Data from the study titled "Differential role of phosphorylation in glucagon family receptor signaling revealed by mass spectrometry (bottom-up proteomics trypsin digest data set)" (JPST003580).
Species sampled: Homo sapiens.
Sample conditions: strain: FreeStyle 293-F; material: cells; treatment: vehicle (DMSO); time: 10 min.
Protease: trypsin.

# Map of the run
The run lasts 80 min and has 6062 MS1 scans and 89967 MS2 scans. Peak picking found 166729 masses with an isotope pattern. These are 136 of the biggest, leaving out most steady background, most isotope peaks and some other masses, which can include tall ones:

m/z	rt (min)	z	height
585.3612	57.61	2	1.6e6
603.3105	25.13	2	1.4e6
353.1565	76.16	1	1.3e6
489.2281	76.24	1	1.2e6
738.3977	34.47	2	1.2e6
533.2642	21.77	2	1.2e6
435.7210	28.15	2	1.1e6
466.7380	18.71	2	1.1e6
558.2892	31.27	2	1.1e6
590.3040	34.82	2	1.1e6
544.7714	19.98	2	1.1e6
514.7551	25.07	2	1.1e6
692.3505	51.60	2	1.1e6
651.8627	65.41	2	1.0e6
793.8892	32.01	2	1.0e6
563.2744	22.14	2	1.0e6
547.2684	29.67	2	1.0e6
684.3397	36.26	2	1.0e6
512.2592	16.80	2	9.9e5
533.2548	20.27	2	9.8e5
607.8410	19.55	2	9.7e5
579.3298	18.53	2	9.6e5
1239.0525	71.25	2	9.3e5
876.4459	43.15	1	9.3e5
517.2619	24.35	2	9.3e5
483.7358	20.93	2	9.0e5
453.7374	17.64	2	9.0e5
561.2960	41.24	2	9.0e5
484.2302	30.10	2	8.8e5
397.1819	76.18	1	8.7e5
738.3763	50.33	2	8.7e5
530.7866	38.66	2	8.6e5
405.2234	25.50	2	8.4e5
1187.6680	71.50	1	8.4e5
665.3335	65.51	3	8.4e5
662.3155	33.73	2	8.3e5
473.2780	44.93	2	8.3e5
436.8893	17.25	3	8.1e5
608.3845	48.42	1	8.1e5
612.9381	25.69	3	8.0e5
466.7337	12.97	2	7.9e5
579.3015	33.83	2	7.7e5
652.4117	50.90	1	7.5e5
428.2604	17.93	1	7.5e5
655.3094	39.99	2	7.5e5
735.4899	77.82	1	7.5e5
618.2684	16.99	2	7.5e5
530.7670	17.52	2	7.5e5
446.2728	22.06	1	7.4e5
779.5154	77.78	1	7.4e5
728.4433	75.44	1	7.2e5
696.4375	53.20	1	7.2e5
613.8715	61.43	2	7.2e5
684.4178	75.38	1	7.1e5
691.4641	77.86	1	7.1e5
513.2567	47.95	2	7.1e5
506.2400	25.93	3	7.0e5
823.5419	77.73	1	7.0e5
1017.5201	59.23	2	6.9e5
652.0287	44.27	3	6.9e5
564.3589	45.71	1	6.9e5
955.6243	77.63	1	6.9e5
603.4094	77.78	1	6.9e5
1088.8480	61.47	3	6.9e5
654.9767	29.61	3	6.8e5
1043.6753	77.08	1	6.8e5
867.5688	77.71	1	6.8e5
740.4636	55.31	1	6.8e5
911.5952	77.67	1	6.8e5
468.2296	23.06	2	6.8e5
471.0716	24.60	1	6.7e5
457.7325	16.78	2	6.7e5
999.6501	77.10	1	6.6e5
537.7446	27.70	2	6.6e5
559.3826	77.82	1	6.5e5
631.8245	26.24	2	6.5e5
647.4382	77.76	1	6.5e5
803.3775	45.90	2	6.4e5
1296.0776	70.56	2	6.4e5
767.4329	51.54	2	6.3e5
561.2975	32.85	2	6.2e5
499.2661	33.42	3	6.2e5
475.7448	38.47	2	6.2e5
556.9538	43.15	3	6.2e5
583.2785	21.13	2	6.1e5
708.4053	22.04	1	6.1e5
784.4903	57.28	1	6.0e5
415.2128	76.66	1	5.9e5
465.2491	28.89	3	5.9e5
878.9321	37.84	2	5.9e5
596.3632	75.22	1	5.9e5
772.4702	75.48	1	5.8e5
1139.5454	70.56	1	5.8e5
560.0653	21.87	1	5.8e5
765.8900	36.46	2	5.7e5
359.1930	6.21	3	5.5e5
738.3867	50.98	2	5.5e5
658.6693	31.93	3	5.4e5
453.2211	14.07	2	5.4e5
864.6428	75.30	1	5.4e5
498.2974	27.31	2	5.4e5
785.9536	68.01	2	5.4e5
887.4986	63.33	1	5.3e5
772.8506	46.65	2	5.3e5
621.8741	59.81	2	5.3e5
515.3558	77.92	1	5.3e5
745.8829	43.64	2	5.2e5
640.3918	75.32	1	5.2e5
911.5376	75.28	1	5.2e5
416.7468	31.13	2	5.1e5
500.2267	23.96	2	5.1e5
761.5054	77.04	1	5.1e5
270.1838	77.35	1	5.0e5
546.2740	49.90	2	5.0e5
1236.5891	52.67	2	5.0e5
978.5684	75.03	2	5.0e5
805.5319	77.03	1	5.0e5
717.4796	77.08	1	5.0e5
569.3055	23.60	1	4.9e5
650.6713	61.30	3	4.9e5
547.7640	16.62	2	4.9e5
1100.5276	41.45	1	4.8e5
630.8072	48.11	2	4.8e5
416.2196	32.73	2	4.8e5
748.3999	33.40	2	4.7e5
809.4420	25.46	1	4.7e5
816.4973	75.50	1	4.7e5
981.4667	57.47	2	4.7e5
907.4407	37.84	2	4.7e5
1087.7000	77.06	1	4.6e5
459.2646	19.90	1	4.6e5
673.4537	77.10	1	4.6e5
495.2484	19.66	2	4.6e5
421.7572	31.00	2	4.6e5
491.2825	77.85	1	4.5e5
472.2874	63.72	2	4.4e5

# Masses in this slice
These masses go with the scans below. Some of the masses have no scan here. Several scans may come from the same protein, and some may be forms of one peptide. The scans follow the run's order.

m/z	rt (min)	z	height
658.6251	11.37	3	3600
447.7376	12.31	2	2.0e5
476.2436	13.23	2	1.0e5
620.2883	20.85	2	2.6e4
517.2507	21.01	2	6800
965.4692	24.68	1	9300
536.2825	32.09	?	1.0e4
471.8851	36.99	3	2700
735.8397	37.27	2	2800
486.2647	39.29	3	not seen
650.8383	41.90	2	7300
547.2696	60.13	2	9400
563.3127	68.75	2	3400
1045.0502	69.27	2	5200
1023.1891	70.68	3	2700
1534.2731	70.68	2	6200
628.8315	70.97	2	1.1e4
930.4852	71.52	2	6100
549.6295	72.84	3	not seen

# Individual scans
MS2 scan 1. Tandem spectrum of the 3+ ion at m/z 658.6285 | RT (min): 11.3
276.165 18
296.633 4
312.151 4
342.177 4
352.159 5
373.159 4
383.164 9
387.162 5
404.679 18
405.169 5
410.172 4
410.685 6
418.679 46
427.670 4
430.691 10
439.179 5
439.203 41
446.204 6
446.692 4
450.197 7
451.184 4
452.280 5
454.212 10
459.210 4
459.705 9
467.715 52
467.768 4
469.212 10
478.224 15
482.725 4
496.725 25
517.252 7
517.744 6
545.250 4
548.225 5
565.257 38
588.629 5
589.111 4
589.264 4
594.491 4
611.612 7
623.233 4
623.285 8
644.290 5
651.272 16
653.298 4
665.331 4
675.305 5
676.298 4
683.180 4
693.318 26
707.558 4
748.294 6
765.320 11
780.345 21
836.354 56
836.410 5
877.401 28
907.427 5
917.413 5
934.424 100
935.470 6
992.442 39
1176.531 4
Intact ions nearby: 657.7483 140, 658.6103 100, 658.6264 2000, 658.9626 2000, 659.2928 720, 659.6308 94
Peak assignments: 296.633 (y6++) | 693.318 (y7) | 780.345 (y8) | 917.413 (y18++) | 675.305 (y7-H2O) | 676.298 (y7-NH3)
Candidate: HGSRHQQSADSSTDSGTGR at M+3
Reliability: 60%
Protein: Filaggrin (FLG, P20930), a common contaminant, if the peptide is right

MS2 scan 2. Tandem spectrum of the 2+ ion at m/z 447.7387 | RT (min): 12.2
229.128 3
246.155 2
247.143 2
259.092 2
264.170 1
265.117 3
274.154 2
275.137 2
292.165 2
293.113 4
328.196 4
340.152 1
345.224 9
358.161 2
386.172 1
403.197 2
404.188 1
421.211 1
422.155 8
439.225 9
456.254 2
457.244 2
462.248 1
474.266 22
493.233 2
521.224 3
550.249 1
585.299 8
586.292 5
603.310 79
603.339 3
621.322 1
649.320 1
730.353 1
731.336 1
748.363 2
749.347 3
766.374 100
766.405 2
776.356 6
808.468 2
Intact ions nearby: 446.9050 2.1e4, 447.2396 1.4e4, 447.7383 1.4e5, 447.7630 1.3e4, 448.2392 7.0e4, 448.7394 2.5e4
Peak assignments: 246.155 (y2) | 345.224 (y3) | 474.266 (y4) | 603.310 (y5) | 766.374 (y6) | 292.165 (b2) | 421.211 (b3) | 550.249 (b4) | 649.320 (b5) | 229.128 (y2-NH3) | 328.196 (y3-NH3) | 456.254 (y4-H2O) | 457.244 (y4-NH3) | 585.299 (y5-H2O) | 748.363 (y6-H2O) | 749.347 (y6-NH3) | 274.154 (b2-H2O) | 275.137 (b2-NH3) | 403.197 (b3-H2O) | 264.170 (a2) | 621.322 (a5) | 439.225 (precursor-NH3++) | 259.092 (int. EE) | 265.117 (int. YE-CO) | 293.113 (int. YE) | 340.152 (int. EEV-H2O) | 358.161 (int. EEV) | 422.155 (int. YEE) | 521.224 (int. YEEV)
Candidate: KYEEVAR
Reliability: 99%
Protein: Tropomyosin alpha-4 chain (TPM4, P67936) (or a close relative)

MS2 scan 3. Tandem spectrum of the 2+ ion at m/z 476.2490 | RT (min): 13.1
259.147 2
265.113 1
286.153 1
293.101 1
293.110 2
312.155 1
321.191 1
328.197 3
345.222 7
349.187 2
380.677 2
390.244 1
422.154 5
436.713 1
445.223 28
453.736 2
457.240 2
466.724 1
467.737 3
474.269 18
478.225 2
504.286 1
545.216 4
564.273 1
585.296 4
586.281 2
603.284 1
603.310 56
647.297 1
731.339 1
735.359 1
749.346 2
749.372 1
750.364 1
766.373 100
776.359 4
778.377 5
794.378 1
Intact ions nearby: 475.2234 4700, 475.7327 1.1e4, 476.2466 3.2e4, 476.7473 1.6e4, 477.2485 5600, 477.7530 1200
Compared with scan 2, the neutral mass is about 57.02 Da heavier. Recurring here: scan 2's y3, y4, y5 and y6. Moved by the same mass: that scan's b2 to 349.187, b3 to 478.225.
Peak assignments: 345.222 (y3) | 474.269 (y4) | 603.310 (y5) | 766.373 (y6) | 349.187 (b2) | 478.225 (b3) | 328.197 (y3-NH3) | 457.240 (y4-NH3) | 585.296 (y5-H2O) | 586.281 (y5-NH3) | 749.346 (y6-NH3) | 380.677 (b6-NH3++) | 321.191 (a2) | 467.737 (precursor-NH3++) | 422.154 (int. YEE)
Candidate: [Carbamidomethyl]-KYEEVAR
Reliability: 85%
Alternatives: K[Carbamidomethyl]YEEVAR (prob. 5%)
These differ only in where the modification sits.
Protein: Tropomyosin alpha-4 chain (TPM4, P67936) (or a close relative)

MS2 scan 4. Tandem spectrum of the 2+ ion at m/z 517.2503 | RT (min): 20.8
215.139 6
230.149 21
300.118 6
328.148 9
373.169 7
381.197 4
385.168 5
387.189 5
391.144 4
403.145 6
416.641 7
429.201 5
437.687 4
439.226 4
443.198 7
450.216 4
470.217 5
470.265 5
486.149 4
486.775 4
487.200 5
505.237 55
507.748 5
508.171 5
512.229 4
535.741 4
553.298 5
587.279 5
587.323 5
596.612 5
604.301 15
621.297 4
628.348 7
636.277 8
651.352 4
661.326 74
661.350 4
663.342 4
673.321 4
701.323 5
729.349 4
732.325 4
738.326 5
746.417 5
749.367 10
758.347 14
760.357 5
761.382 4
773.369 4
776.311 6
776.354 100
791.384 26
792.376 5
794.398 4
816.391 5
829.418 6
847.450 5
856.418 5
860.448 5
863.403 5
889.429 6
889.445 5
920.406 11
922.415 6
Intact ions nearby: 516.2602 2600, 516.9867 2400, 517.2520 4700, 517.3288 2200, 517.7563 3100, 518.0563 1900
Peak assignments: 505.237 (y4) | 604.301 (y5) | 661.326 (y6) | 776.354 (y7) | 889.445 (y8) | 373.169 (b3) | 587.279 (y5-NH3) | 758.347 (y7-H2O) | 230.149 (a2)
Candidate: [Carbamidomethyl]-SLDGVTNDR
Reliability: 85%
Protein: 7-dehydrocholesterol reductase (DHCR7, Q9UBM7)

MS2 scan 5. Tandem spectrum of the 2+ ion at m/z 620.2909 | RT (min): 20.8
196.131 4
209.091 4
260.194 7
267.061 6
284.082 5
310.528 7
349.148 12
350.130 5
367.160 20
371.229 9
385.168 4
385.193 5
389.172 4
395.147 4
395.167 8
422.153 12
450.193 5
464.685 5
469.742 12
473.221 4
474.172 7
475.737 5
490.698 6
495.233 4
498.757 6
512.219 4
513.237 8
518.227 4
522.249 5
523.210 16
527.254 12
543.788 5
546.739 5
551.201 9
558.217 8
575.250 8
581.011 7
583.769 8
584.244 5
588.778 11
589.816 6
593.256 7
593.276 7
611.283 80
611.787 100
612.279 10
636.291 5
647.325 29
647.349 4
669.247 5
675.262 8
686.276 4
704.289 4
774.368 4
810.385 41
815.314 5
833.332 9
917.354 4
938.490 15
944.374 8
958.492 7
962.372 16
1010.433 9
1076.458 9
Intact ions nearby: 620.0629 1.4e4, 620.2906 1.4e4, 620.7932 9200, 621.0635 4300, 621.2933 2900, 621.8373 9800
Peak assignments: 260.194 (y2) | 647.325 (y5) | 810.385 (y6) | 938.490 (y7) | 469.742 (y7++) | 527.254 (y8++) | 593.256 (b4) | 490.698 (b7++) | 371.229 (y3-H2O) | 284.082 (b2-H2O) | 575.250 (b4-H2O) | 704.289 (b5-H2O) | 833.332 (b6-H2O) | 962.372 (b7-H2O) | 1076.458 (b8-NH3) | 611.283 (precursor-H2O++) | 611.787 (precursor-NH3++) | 422.153 (int. YEE) | 551.201 (int. YEEE)
Candidate: [Carbamidomethyl]-EDKYEEEIK
Reliability: 50%
Alternatives: E[Carbamidomethyl]DKYEEEIK (prob. 10%)
These differ only in where the modification sits.
Protein: Tropomyosin alpha-4 chain (TPM4, P67936) (or a close relative), if the peptide is right

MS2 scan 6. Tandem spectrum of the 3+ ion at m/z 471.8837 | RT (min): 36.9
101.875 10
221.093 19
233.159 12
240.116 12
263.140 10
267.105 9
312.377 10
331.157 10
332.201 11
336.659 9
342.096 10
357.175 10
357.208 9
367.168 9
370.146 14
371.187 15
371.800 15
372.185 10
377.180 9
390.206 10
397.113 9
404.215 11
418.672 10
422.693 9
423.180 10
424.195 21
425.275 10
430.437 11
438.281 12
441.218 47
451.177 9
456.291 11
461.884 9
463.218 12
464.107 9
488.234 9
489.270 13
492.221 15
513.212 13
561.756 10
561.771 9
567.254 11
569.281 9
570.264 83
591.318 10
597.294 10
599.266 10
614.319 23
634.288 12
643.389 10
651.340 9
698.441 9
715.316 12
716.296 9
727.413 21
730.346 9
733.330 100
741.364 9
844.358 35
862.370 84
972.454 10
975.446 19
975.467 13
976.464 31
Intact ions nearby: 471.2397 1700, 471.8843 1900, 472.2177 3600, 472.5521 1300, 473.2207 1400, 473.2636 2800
Peak assignments: 441.218 (y3) | 570.264 (y4) | 733.330 (y5) | 367.168 (y5++) | 862.370 (y6) | 975.446 (y7) | 488.234 (y7++) | 561.771 (y8++) | 597.294 (y9++) | 221.093 (b2) | 424.195 (y3-NH3) | 715.316 (y5-H2O) | 716.296 (y5-NH3) | 844.358 (y6-H2O) | 423.180 (y6-NH3++) | 390.206 (int. FIE)
Candidate: GYAFIEYEHER
Reliability: 99%
Protein: U1 small nuclear ribonucleoprotein 70 kDa (SNRNP70, P08621)

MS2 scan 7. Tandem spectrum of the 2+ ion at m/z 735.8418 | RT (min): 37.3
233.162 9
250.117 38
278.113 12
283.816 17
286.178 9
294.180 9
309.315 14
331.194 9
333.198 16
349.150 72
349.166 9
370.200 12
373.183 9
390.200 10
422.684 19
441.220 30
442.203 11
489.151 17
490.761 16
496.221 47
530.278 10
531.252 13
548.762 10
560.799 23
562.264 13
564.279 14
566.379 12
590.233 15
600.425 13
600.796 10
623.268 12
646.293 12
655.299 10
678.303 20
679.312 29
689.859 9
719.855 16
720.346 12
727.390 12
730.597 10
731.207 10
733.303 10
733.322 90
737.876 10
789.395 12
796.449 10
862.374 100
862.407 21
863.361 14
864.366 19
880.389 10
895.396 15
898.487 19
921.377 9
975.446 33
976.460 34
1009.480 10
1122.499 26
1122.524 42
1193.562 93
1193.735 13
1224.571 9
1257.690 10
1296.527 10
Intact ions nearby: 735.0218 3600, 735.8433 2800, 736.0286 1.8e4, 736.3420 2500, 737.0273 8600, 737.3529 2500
Compared with scan 6, this peptide measures about 57.04 Da heavier. The peaks in common include scan 6's y3, y5, y6 and y7.
Peak assignments: 441.220 (y3) | 733.322 (y5) | 862.374 (y6) | 975.446 (y7) | 1122.524 (y8) | 1193.562 (y9) | 278.113 (b2) | 349.150 (b3) | 496.221 (b4) | 1296.527 (b10) | 422.684 (y6-H2O++) | 720.346 (b6-H2O) | 250.117 (a2) | 390.200 (int. FIE)
Candidate: [Carbamidomethyl]-GYAFIEYEHER
Reliability: 70%
Protein: U1 small nuclear ribonucleoprotein 70 kDa (SNRNP70, P08621), if the peptide is right

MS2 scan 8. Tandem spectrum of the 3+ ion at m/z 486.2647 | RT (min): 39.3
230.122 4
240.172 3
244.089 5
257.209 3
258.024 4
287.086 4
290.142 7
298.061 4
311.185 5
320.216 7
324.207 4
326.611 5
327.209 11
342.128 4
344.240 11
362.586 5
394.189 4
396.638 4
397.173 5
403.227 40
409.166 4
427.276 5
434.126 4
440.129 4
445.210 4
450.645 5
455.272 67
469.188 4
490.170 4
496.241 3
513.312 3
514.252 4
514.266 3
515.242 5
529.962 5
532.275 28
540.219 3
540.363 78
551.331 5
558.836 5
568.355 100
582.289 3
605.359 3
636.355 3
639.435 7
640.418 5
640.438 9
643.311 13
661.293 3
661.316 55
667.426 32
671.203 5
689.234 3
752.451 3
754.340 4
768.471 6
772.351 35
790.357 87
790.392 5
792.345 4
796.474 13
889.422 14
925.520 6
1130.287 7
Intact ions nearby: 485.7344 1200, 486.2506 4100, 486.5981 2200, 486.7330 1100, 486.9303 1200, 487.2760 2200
Peak assignments: 290.142 (y2) | 403.227 (y3) | 532.275 (y4) | 661.316 (y5) | 790.357 (y6) | 889.422 (y7) | 445.210 (y7++) | 327.209 (b2) | 455.272 (b3) | 568.355 (b4) | 667.426 (b5) | 796.474 (b6) | 925.520 (b7) | 514.266 (y4-H2O) | 515.242 (y4-NH3) | 643.311 (y5-H2O) | 772.351 (y6-H2O) | 551.331 (b4-NH3) | 427.276 (a3) | 540.363 (a4) | 768.471 (a6)
Candidate: [Carbamidomethyl]-RIQLVEEELDR
Reliability: 70%
Protein: Tropomyosin alpha-4 chain (TPM4, P67936) (or a close relative), if the peptide is right

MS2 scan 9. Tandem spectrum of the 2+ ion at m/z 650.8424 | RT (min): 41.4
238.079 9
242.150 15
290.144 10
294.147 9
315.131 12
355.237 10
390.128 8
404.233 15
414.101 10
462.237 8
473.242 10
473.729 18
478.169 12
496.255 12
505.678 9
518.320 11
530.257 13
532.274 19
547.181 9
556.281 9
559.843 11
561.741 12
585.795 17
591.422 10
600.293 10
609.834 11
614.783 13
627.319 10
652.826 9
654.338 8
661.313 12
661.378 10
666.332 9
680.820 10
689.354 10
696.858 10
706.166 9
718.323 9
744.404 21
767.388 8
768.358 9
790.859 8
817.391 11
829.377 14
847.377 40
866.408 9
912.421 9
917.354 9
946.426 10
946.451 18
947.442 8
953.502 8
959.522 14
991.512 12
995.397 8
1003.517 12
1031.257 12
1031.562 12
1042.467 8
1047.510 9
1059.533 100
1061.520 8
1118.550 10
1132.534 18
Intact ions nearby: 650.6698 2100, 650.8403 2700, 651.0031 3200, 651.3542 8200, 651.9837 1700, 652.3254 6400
Peak assignments: 290.144 (y2) | 532.274 (y4) | 661.313 (y5) | 847.377 (y6) | 946.451 (y7) | 473.729 (y7++) | 1059.533 (y8) | 242.150 (b2) | 355.237 (b3) | 829.377 (y6-H2O) | 585.795 (y9-NH3++)
Candidate: IQLVE[Carbamidomethyl]EELDR
Reliability: 70%
Protein: Tropomyosin alpha-4 chain (TPM4, P67936) (or a close relative), if the peptide is right

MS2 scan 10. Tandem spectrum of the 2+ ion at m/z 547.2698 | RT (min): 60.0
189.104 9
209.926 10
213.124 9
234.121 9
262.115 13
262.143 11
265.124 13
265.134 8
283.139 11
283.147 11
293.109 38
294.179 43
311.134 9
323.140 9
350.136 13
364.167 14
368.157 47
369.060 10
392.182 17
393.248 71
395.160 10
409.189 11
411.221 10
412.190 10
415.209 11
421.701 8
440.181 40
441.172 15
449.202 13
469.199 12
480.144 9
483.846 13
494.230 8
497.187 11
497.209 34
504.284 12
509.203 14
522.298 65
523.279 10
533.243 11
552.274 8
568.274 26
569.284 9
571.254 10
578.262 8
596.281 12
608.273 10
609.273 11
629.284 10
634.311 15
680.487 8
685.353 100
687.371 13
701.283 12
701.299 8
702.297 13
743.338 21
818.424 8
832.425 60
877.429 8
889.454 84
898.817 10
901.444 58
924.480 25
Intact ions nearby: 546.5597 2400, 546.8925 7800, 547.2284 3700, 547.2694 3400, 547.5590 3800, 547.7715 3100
Peak assignments: 294.179 (y2) | 393.248 (y3) | 522.298 (y4) | 685.353 (y5) | 832.425 (y6) | 889.454 (y7) | 262.115 (b2) | 409.189 (b3) | 701.299 (b5) | 504.284 (y4-H2O) | 234.121 (a2) | 392.182 (int. YEV) | 440.181 (int. FYE)
Candidate: [Carbamidomethyl]-FGFYEVFK
Reliability: 90%
Protein: Isoform B of Solute carrier family 25 member 3 (SLC25A3, Q00325-2) (or a close relative)

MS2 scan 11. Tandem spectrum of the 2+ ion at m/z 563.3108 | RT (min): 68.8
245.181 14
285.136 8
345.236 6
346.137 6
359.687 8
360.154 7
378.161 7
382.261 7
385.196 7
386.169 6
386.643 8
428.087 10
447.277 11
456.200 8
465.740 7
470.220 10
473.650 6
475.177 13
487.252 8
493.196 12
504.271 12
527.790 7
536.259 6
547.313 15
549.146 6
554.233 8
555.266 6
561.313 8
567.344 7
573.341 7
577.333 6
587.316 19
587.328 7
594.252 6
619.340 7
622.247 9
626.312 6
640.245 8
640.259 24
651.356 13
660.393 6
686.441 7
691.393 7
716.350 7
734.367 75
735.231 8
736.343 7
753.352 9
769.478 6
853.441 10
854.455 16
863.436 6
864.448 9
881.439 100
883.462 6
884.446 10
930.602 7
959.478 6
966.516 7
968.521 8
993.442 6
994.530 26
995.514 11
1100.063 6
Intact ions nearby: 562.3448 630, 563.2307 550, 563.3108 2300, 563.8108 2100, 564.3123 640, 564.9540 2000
Peak assignments: 884.446 (y7) | 734.367 (b6) | 881.439 (b7) | 994.530 (b8) | 487.252 (b4-NH3) | 587.316 (b5-H2O) | 716.350 (b6-H2O) | 863.436 (b7-H2O) | 853.441 (a7) | 493.196 (int. DFTE)
Candidate: KIDFTEFLL
Reliability: 98%
Protein: Filaggrin (FLG, P20930), a common contaminant

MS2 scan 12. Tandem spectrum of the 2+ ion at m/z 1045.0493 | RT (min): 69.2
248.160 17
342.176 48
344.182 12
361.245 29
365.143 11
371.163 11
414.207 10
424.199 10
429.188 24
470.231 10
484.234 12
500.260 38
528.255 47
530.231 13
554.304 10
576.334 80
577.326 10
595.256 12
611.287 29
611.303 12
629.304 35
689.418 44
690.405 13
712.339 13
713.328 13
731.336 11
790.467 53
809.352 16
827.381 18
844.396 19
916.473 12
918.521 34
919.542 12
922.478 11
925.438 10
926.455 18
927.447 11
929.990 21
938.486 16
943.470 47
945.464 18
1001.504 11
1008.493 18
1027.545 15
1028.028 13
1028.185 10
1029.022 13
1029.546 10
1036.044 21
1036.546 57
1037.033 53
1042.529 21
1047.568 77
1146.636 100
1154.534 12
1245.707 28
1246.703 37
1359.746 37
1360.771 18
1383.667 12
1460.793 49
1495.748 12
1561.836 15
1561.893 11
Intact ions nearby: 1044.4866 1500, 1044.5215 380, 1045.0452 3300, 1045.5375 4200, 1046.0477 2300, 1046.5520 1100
Peak assignments: 248.160 (y2) | 361.245 (y3) | 576.334 (y5) | 689.418 (y6) | 790.467 (y7) | 918.521 (y8) | 1047.568 (y9) | 1146.636 (y10) | 1245.707 (y11) | 1359.746 (y12) | 1460.793 (y13) | 1561.836 (y14) | 938.486 (y16++) | 342.176 (b3) | 528.255 (b4) | 629.304 (b5) | 844.396 (b7) | 943.470 (b8) | 1042.529 (b9) | 1029.546 (y9-H2O) | 611.287 (b5-H2O) | 712.339 (b6-H2O) | 713.328 (b6-NH3) | 1495.748 (b13-H2O) | 500.260 (a4) | 1036.044 (precursor-H2O++) | 429.188 (int. NQW) | 530.231 (int. NQWT) | 1246.703 (y11 isotope)
Candidate: VNQWTTNVVEQTLSQLTK
Reliability: 99%
Protein: Dynein light chain Tctex-type 1 (DYNLT1, P63172)

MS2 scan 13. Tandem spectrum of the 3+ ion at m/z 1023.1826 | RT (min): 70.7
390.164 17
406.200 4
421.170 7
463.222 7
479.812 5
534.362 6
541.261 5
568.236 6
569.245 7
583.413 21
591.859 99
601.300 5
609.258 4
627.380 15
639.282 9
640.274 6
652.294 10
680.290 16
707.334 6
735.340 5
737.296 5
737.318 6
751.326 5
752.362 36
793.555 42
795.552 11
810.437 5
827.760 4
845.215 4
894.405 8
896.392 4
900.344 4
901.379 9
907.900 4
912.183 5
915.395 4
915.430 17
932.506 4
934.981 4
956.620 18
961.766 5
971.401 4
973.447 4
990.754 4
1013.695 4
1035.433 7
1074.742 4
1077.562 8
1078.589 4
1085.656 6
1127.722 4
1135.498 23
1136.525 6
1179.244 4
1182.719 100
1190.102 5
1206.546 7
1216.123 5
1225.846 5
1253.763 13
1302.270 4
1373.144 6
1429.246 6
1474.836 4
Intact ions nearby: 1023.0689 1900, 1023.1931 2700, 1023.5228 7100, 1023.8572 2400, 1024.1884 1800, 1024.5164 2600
Peak assignments: 583.413 (y5) | 793.555 (y7) | 956.620 (y8) | 1085.656 (y9) | 1182.719 (y10) | 591.859 (y10++) | 1253.763 (y11) | 627.380 (y11++) | 421.170 (b3) | 568.236 (b4) | 639.282 (b5) | 752.362 (b6) | 915.430 (b7) | 1135.498 (b9) | 1206.546 (b10) | 735.340 (b6-NH3) | 390.164 (int. PEY) | 534.362 (int. PLPLI)
Candidate: YEQFALYGYATTADGYAPEYPLPLIIK
Reliability: 99%
Protein: Desmocollin-1 (DSC1, Q08554), a common contaminant

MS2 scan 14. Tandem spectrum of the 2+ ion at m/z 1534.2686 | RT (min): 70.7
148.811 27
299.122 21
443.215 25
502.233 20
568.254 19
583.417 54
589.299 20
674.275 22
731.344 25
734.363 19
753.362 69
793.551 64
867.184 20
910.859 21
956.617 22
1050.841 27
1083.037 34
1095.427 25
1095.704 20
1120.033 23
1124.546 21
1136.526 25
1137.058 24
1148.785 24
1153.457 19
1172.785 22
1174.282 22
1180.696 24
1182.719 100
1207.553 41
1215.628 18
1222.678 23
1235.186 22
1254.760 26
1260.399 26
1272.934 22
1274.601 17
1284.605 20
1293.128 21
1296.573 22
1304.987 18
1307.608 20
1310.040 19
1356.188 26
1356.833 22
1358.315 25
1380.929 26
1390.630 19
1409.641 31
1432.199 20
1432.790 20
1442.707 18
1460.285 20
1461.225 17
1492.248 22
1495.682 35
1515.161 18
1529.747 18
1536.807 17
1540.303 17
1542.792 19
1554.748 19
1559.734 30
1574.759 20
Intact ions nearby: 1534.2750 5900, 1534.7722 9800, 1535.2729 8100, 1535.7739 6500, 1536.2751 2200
The same neutral mass as scan 13, at another charge and at about the same time. Shared peaks include scan 13's y5, y7, y8 and y10.
Peak assignments: 583.417 (y5) | 793.551 (y7) | 956.617 (y8) | 1182.719 (y10) | 1307.608 (b11) | 734.363 (b6-H2O) | 1390.630 (b12-H2O)
Candidate: YEQFALYGYATTADGYAPEYPLPLIIK
Reliability: 60%
Protein: Desmocollin-1 (DSC1, Q08554), a common contaminant, if the peptide is right

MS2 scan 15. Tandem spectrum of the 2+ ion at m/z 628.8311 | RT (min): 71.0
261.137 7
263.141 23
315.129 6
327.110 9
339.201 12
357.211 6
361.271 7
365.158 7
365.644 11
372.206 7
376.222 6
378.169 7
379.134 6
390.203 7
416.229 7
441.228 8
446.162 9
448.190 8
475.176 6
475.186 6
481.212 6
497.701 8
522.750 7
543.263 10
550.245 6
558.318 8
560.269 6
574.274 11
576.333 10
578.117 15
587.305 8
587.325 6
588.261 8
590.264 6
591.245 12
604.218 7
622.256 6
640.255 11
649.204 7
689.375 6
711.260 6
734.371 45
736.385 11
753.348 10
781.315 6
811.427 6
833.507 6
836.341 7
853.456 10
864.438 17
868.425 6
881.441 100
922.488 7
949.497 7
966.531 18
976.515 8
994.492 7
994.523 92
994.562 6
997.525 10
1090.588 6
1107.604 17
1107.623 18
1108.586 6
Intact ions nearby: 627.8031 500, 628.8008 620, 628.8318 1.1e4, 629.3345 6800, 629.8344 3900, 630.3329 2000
Against scan 11, this peptide measures about 131.04 Da heavier. Recurring here: that scan's b6, b7 and b8.
Peak assignments: 263.141 (y2) | 376.222 (y3) | 357.211 (b3) | 734.371 (b6) | 881.441 (b7) | 441.228 (b7++) | 994.523 (b8) | 1107.604 (b9) | 339.201 (b3-H2O) | 587.325 (b5-H2O) | 976.515 (b8-H2O) | 1090.588 (b9-NH3) | 966.531 (a8) | 390.203 (int. EFL)
Candidate: KIDFTEFLLM
Reliability: 98%
Protein: Filaggrin (FLG, P20930), a common contaminant

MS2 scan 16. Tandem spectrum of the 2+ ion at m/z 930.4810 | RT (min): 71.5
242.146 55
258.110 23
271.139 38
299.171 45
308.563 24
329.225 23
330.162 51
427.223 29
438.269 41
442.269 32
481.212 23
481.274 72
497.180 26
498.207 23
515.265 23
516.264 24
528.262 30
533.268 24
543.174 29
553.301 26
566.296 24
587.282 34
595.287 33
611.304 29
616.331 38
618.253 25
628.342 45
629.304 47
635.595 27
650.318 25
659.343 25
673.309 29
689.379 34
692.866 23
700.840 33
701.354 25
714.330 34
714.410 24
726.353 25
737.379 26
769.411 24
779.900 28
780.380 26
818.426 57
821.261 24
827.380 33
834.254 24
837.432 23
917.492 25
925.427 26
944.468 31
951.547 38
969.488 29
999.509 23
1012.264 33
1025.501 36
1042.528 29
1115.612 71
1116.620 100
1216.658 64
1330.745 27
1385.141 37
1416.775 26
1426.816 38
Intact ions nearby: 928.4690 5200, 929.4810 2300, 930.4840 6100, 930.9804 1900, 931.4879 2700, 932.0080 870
Compared with scan 12, this peptide measures about 229.14 Da lighter. Shared peaks include that scan's b4, b5 and b9. Shifted by that mass: scan 12's y8 to 689.379 (y6 here), y9 to 818.426 (y7 here), y10 to 917.492 (y8 here).
Peak assignments: 689.379 (y6) | 818.426 (y7) | 917.492 (y8) | 528.262 (b4) | 629.304 (b5) | 1042.528 (b9) | 330.162 (y3-NH3) | 442.269 (y4-H2O) | 1025.501 (b9-NH3)
Candidate: VNQWTTNVVEQTLSQL
Reliability: 90%
Protein: Dynein light chain Tctex-type 1 (DYNLT1, P63172)

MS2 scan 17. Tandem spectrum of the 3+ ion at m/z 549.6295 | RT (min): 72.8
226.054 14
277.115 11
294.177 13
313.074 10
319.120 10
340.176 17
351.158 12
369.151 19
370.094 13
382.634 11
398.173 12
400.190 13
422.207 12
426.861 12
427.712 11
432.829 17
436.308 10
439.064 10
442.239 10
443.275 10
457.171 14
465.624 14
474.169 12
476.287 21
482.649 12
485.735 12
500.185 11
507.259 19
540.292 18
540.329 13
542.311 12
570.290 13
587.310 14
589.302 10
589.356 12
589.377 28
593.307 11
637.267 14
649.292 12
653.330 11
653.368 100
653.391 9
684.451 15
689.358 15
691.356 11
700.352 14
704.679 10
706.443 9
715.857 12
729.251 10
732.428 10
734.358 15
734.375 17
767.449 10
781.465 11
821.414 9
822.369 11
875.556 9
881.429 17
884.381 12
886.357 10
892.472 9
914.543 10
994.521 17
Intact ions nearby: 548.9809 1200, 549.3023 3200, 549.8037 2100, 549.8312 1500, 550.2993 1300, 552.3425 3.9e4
Relative to scan 15, the neutral mass is about 390.22 Da heavier. Shared peaks include that scan's b6, b7 and b8. Shifted by that mass: that scan's y2 to 653.368 (y5 here).
Peak assignments: 294.177 (y2) | 540.292 (y4) | 653.368 (y5) | 734.375 (b6) | 881.429 (b7) | 994.521 (b8) | 476.287 (y4-CH4SO) | 587.310 (b5-H2O) | 507.259 (int. LM[Oxidation]VF)
Candidate: KIDFTEFLLM[Oxidation]VFK
Reliability: 90%
Protein: Filaggrin (FLG, P20930), a common contaminant

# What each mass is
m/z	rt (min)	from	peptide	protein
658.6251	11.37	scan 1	HGSRHQQSADSSTDSGTGR at M+3 (uncertain)	FLG, a contaminant, if the peptide is right
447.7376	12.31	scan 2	KYEEVAR	TPM4 (or a close relative)
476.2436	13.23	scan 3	[Carbamidomethyl]-KYEEVAR (site uncertain)	TPM4 (or a close relative)
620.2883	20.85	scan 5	[Carbamidomethyl]-EDKYEEEIK (only a guess)	TPM4 (or a close relative), if the peptide is right
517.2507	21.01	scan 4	[Carbamidomethyl]-SLDGVTNDR	DHCR7
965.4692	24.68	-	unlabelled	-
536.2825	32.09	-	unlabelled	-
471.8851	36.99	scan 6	GYAFIEYEHER	SNRNP70
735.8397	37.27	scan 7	[Carbamidomethyl]-GYAFIEYEHER (uncertain)	SNRNP70, if the peptide is right
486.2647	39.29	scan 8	[Carbamidomethyl]-RIQLVEEELDR (uncertain)	TPM4 (or a close relative), if the peptide is right
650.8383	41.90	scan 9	IQLVE[Carbamidomethyl]EELDR (uncertain)	TPM4 (or a close relative), if the peptide is right
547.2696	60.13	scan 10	[Carbamidomethyl]-FGFYEVFK	SLC25A3 (or a close relative)
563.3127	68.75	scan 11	KIDFTEFLL	FLG, a contaminant
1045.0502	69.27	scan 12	VNQWTTNVVEQTLSQLTK	DYNLT1
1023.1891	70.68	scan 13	YEQFALYGYATTADGYAPEYPLPLIIK	DSC1, a contaminant
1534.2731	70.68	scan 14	YEQFALYGYATTADGYAPEYPLPLIIK (uncertain)	DSC1, a contaminant, if the peptide is right
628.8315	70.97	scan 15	KIDFTEFLLM	FLG, a contaminant
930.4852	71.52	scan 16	VNQWTTNVVEQTLSQL	DYNLT1
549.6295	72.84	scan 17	KIDFTEFLLM[Oxidation]VFK	FLG, a contaminant

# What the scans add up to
- Scans 11, 15 and 17: 3 peptides of Filaggrin (FLG, P20930), a common contaminant. These scans cover residues 68-80 of its 4061 residues. Scan 1 may belong here too.
- Scans 12 and 16: 2 peptides of Dynein light chain Tctex-type 1 (DYNLT1, P63172). These scans cover residues 39-56 of its 113 residues.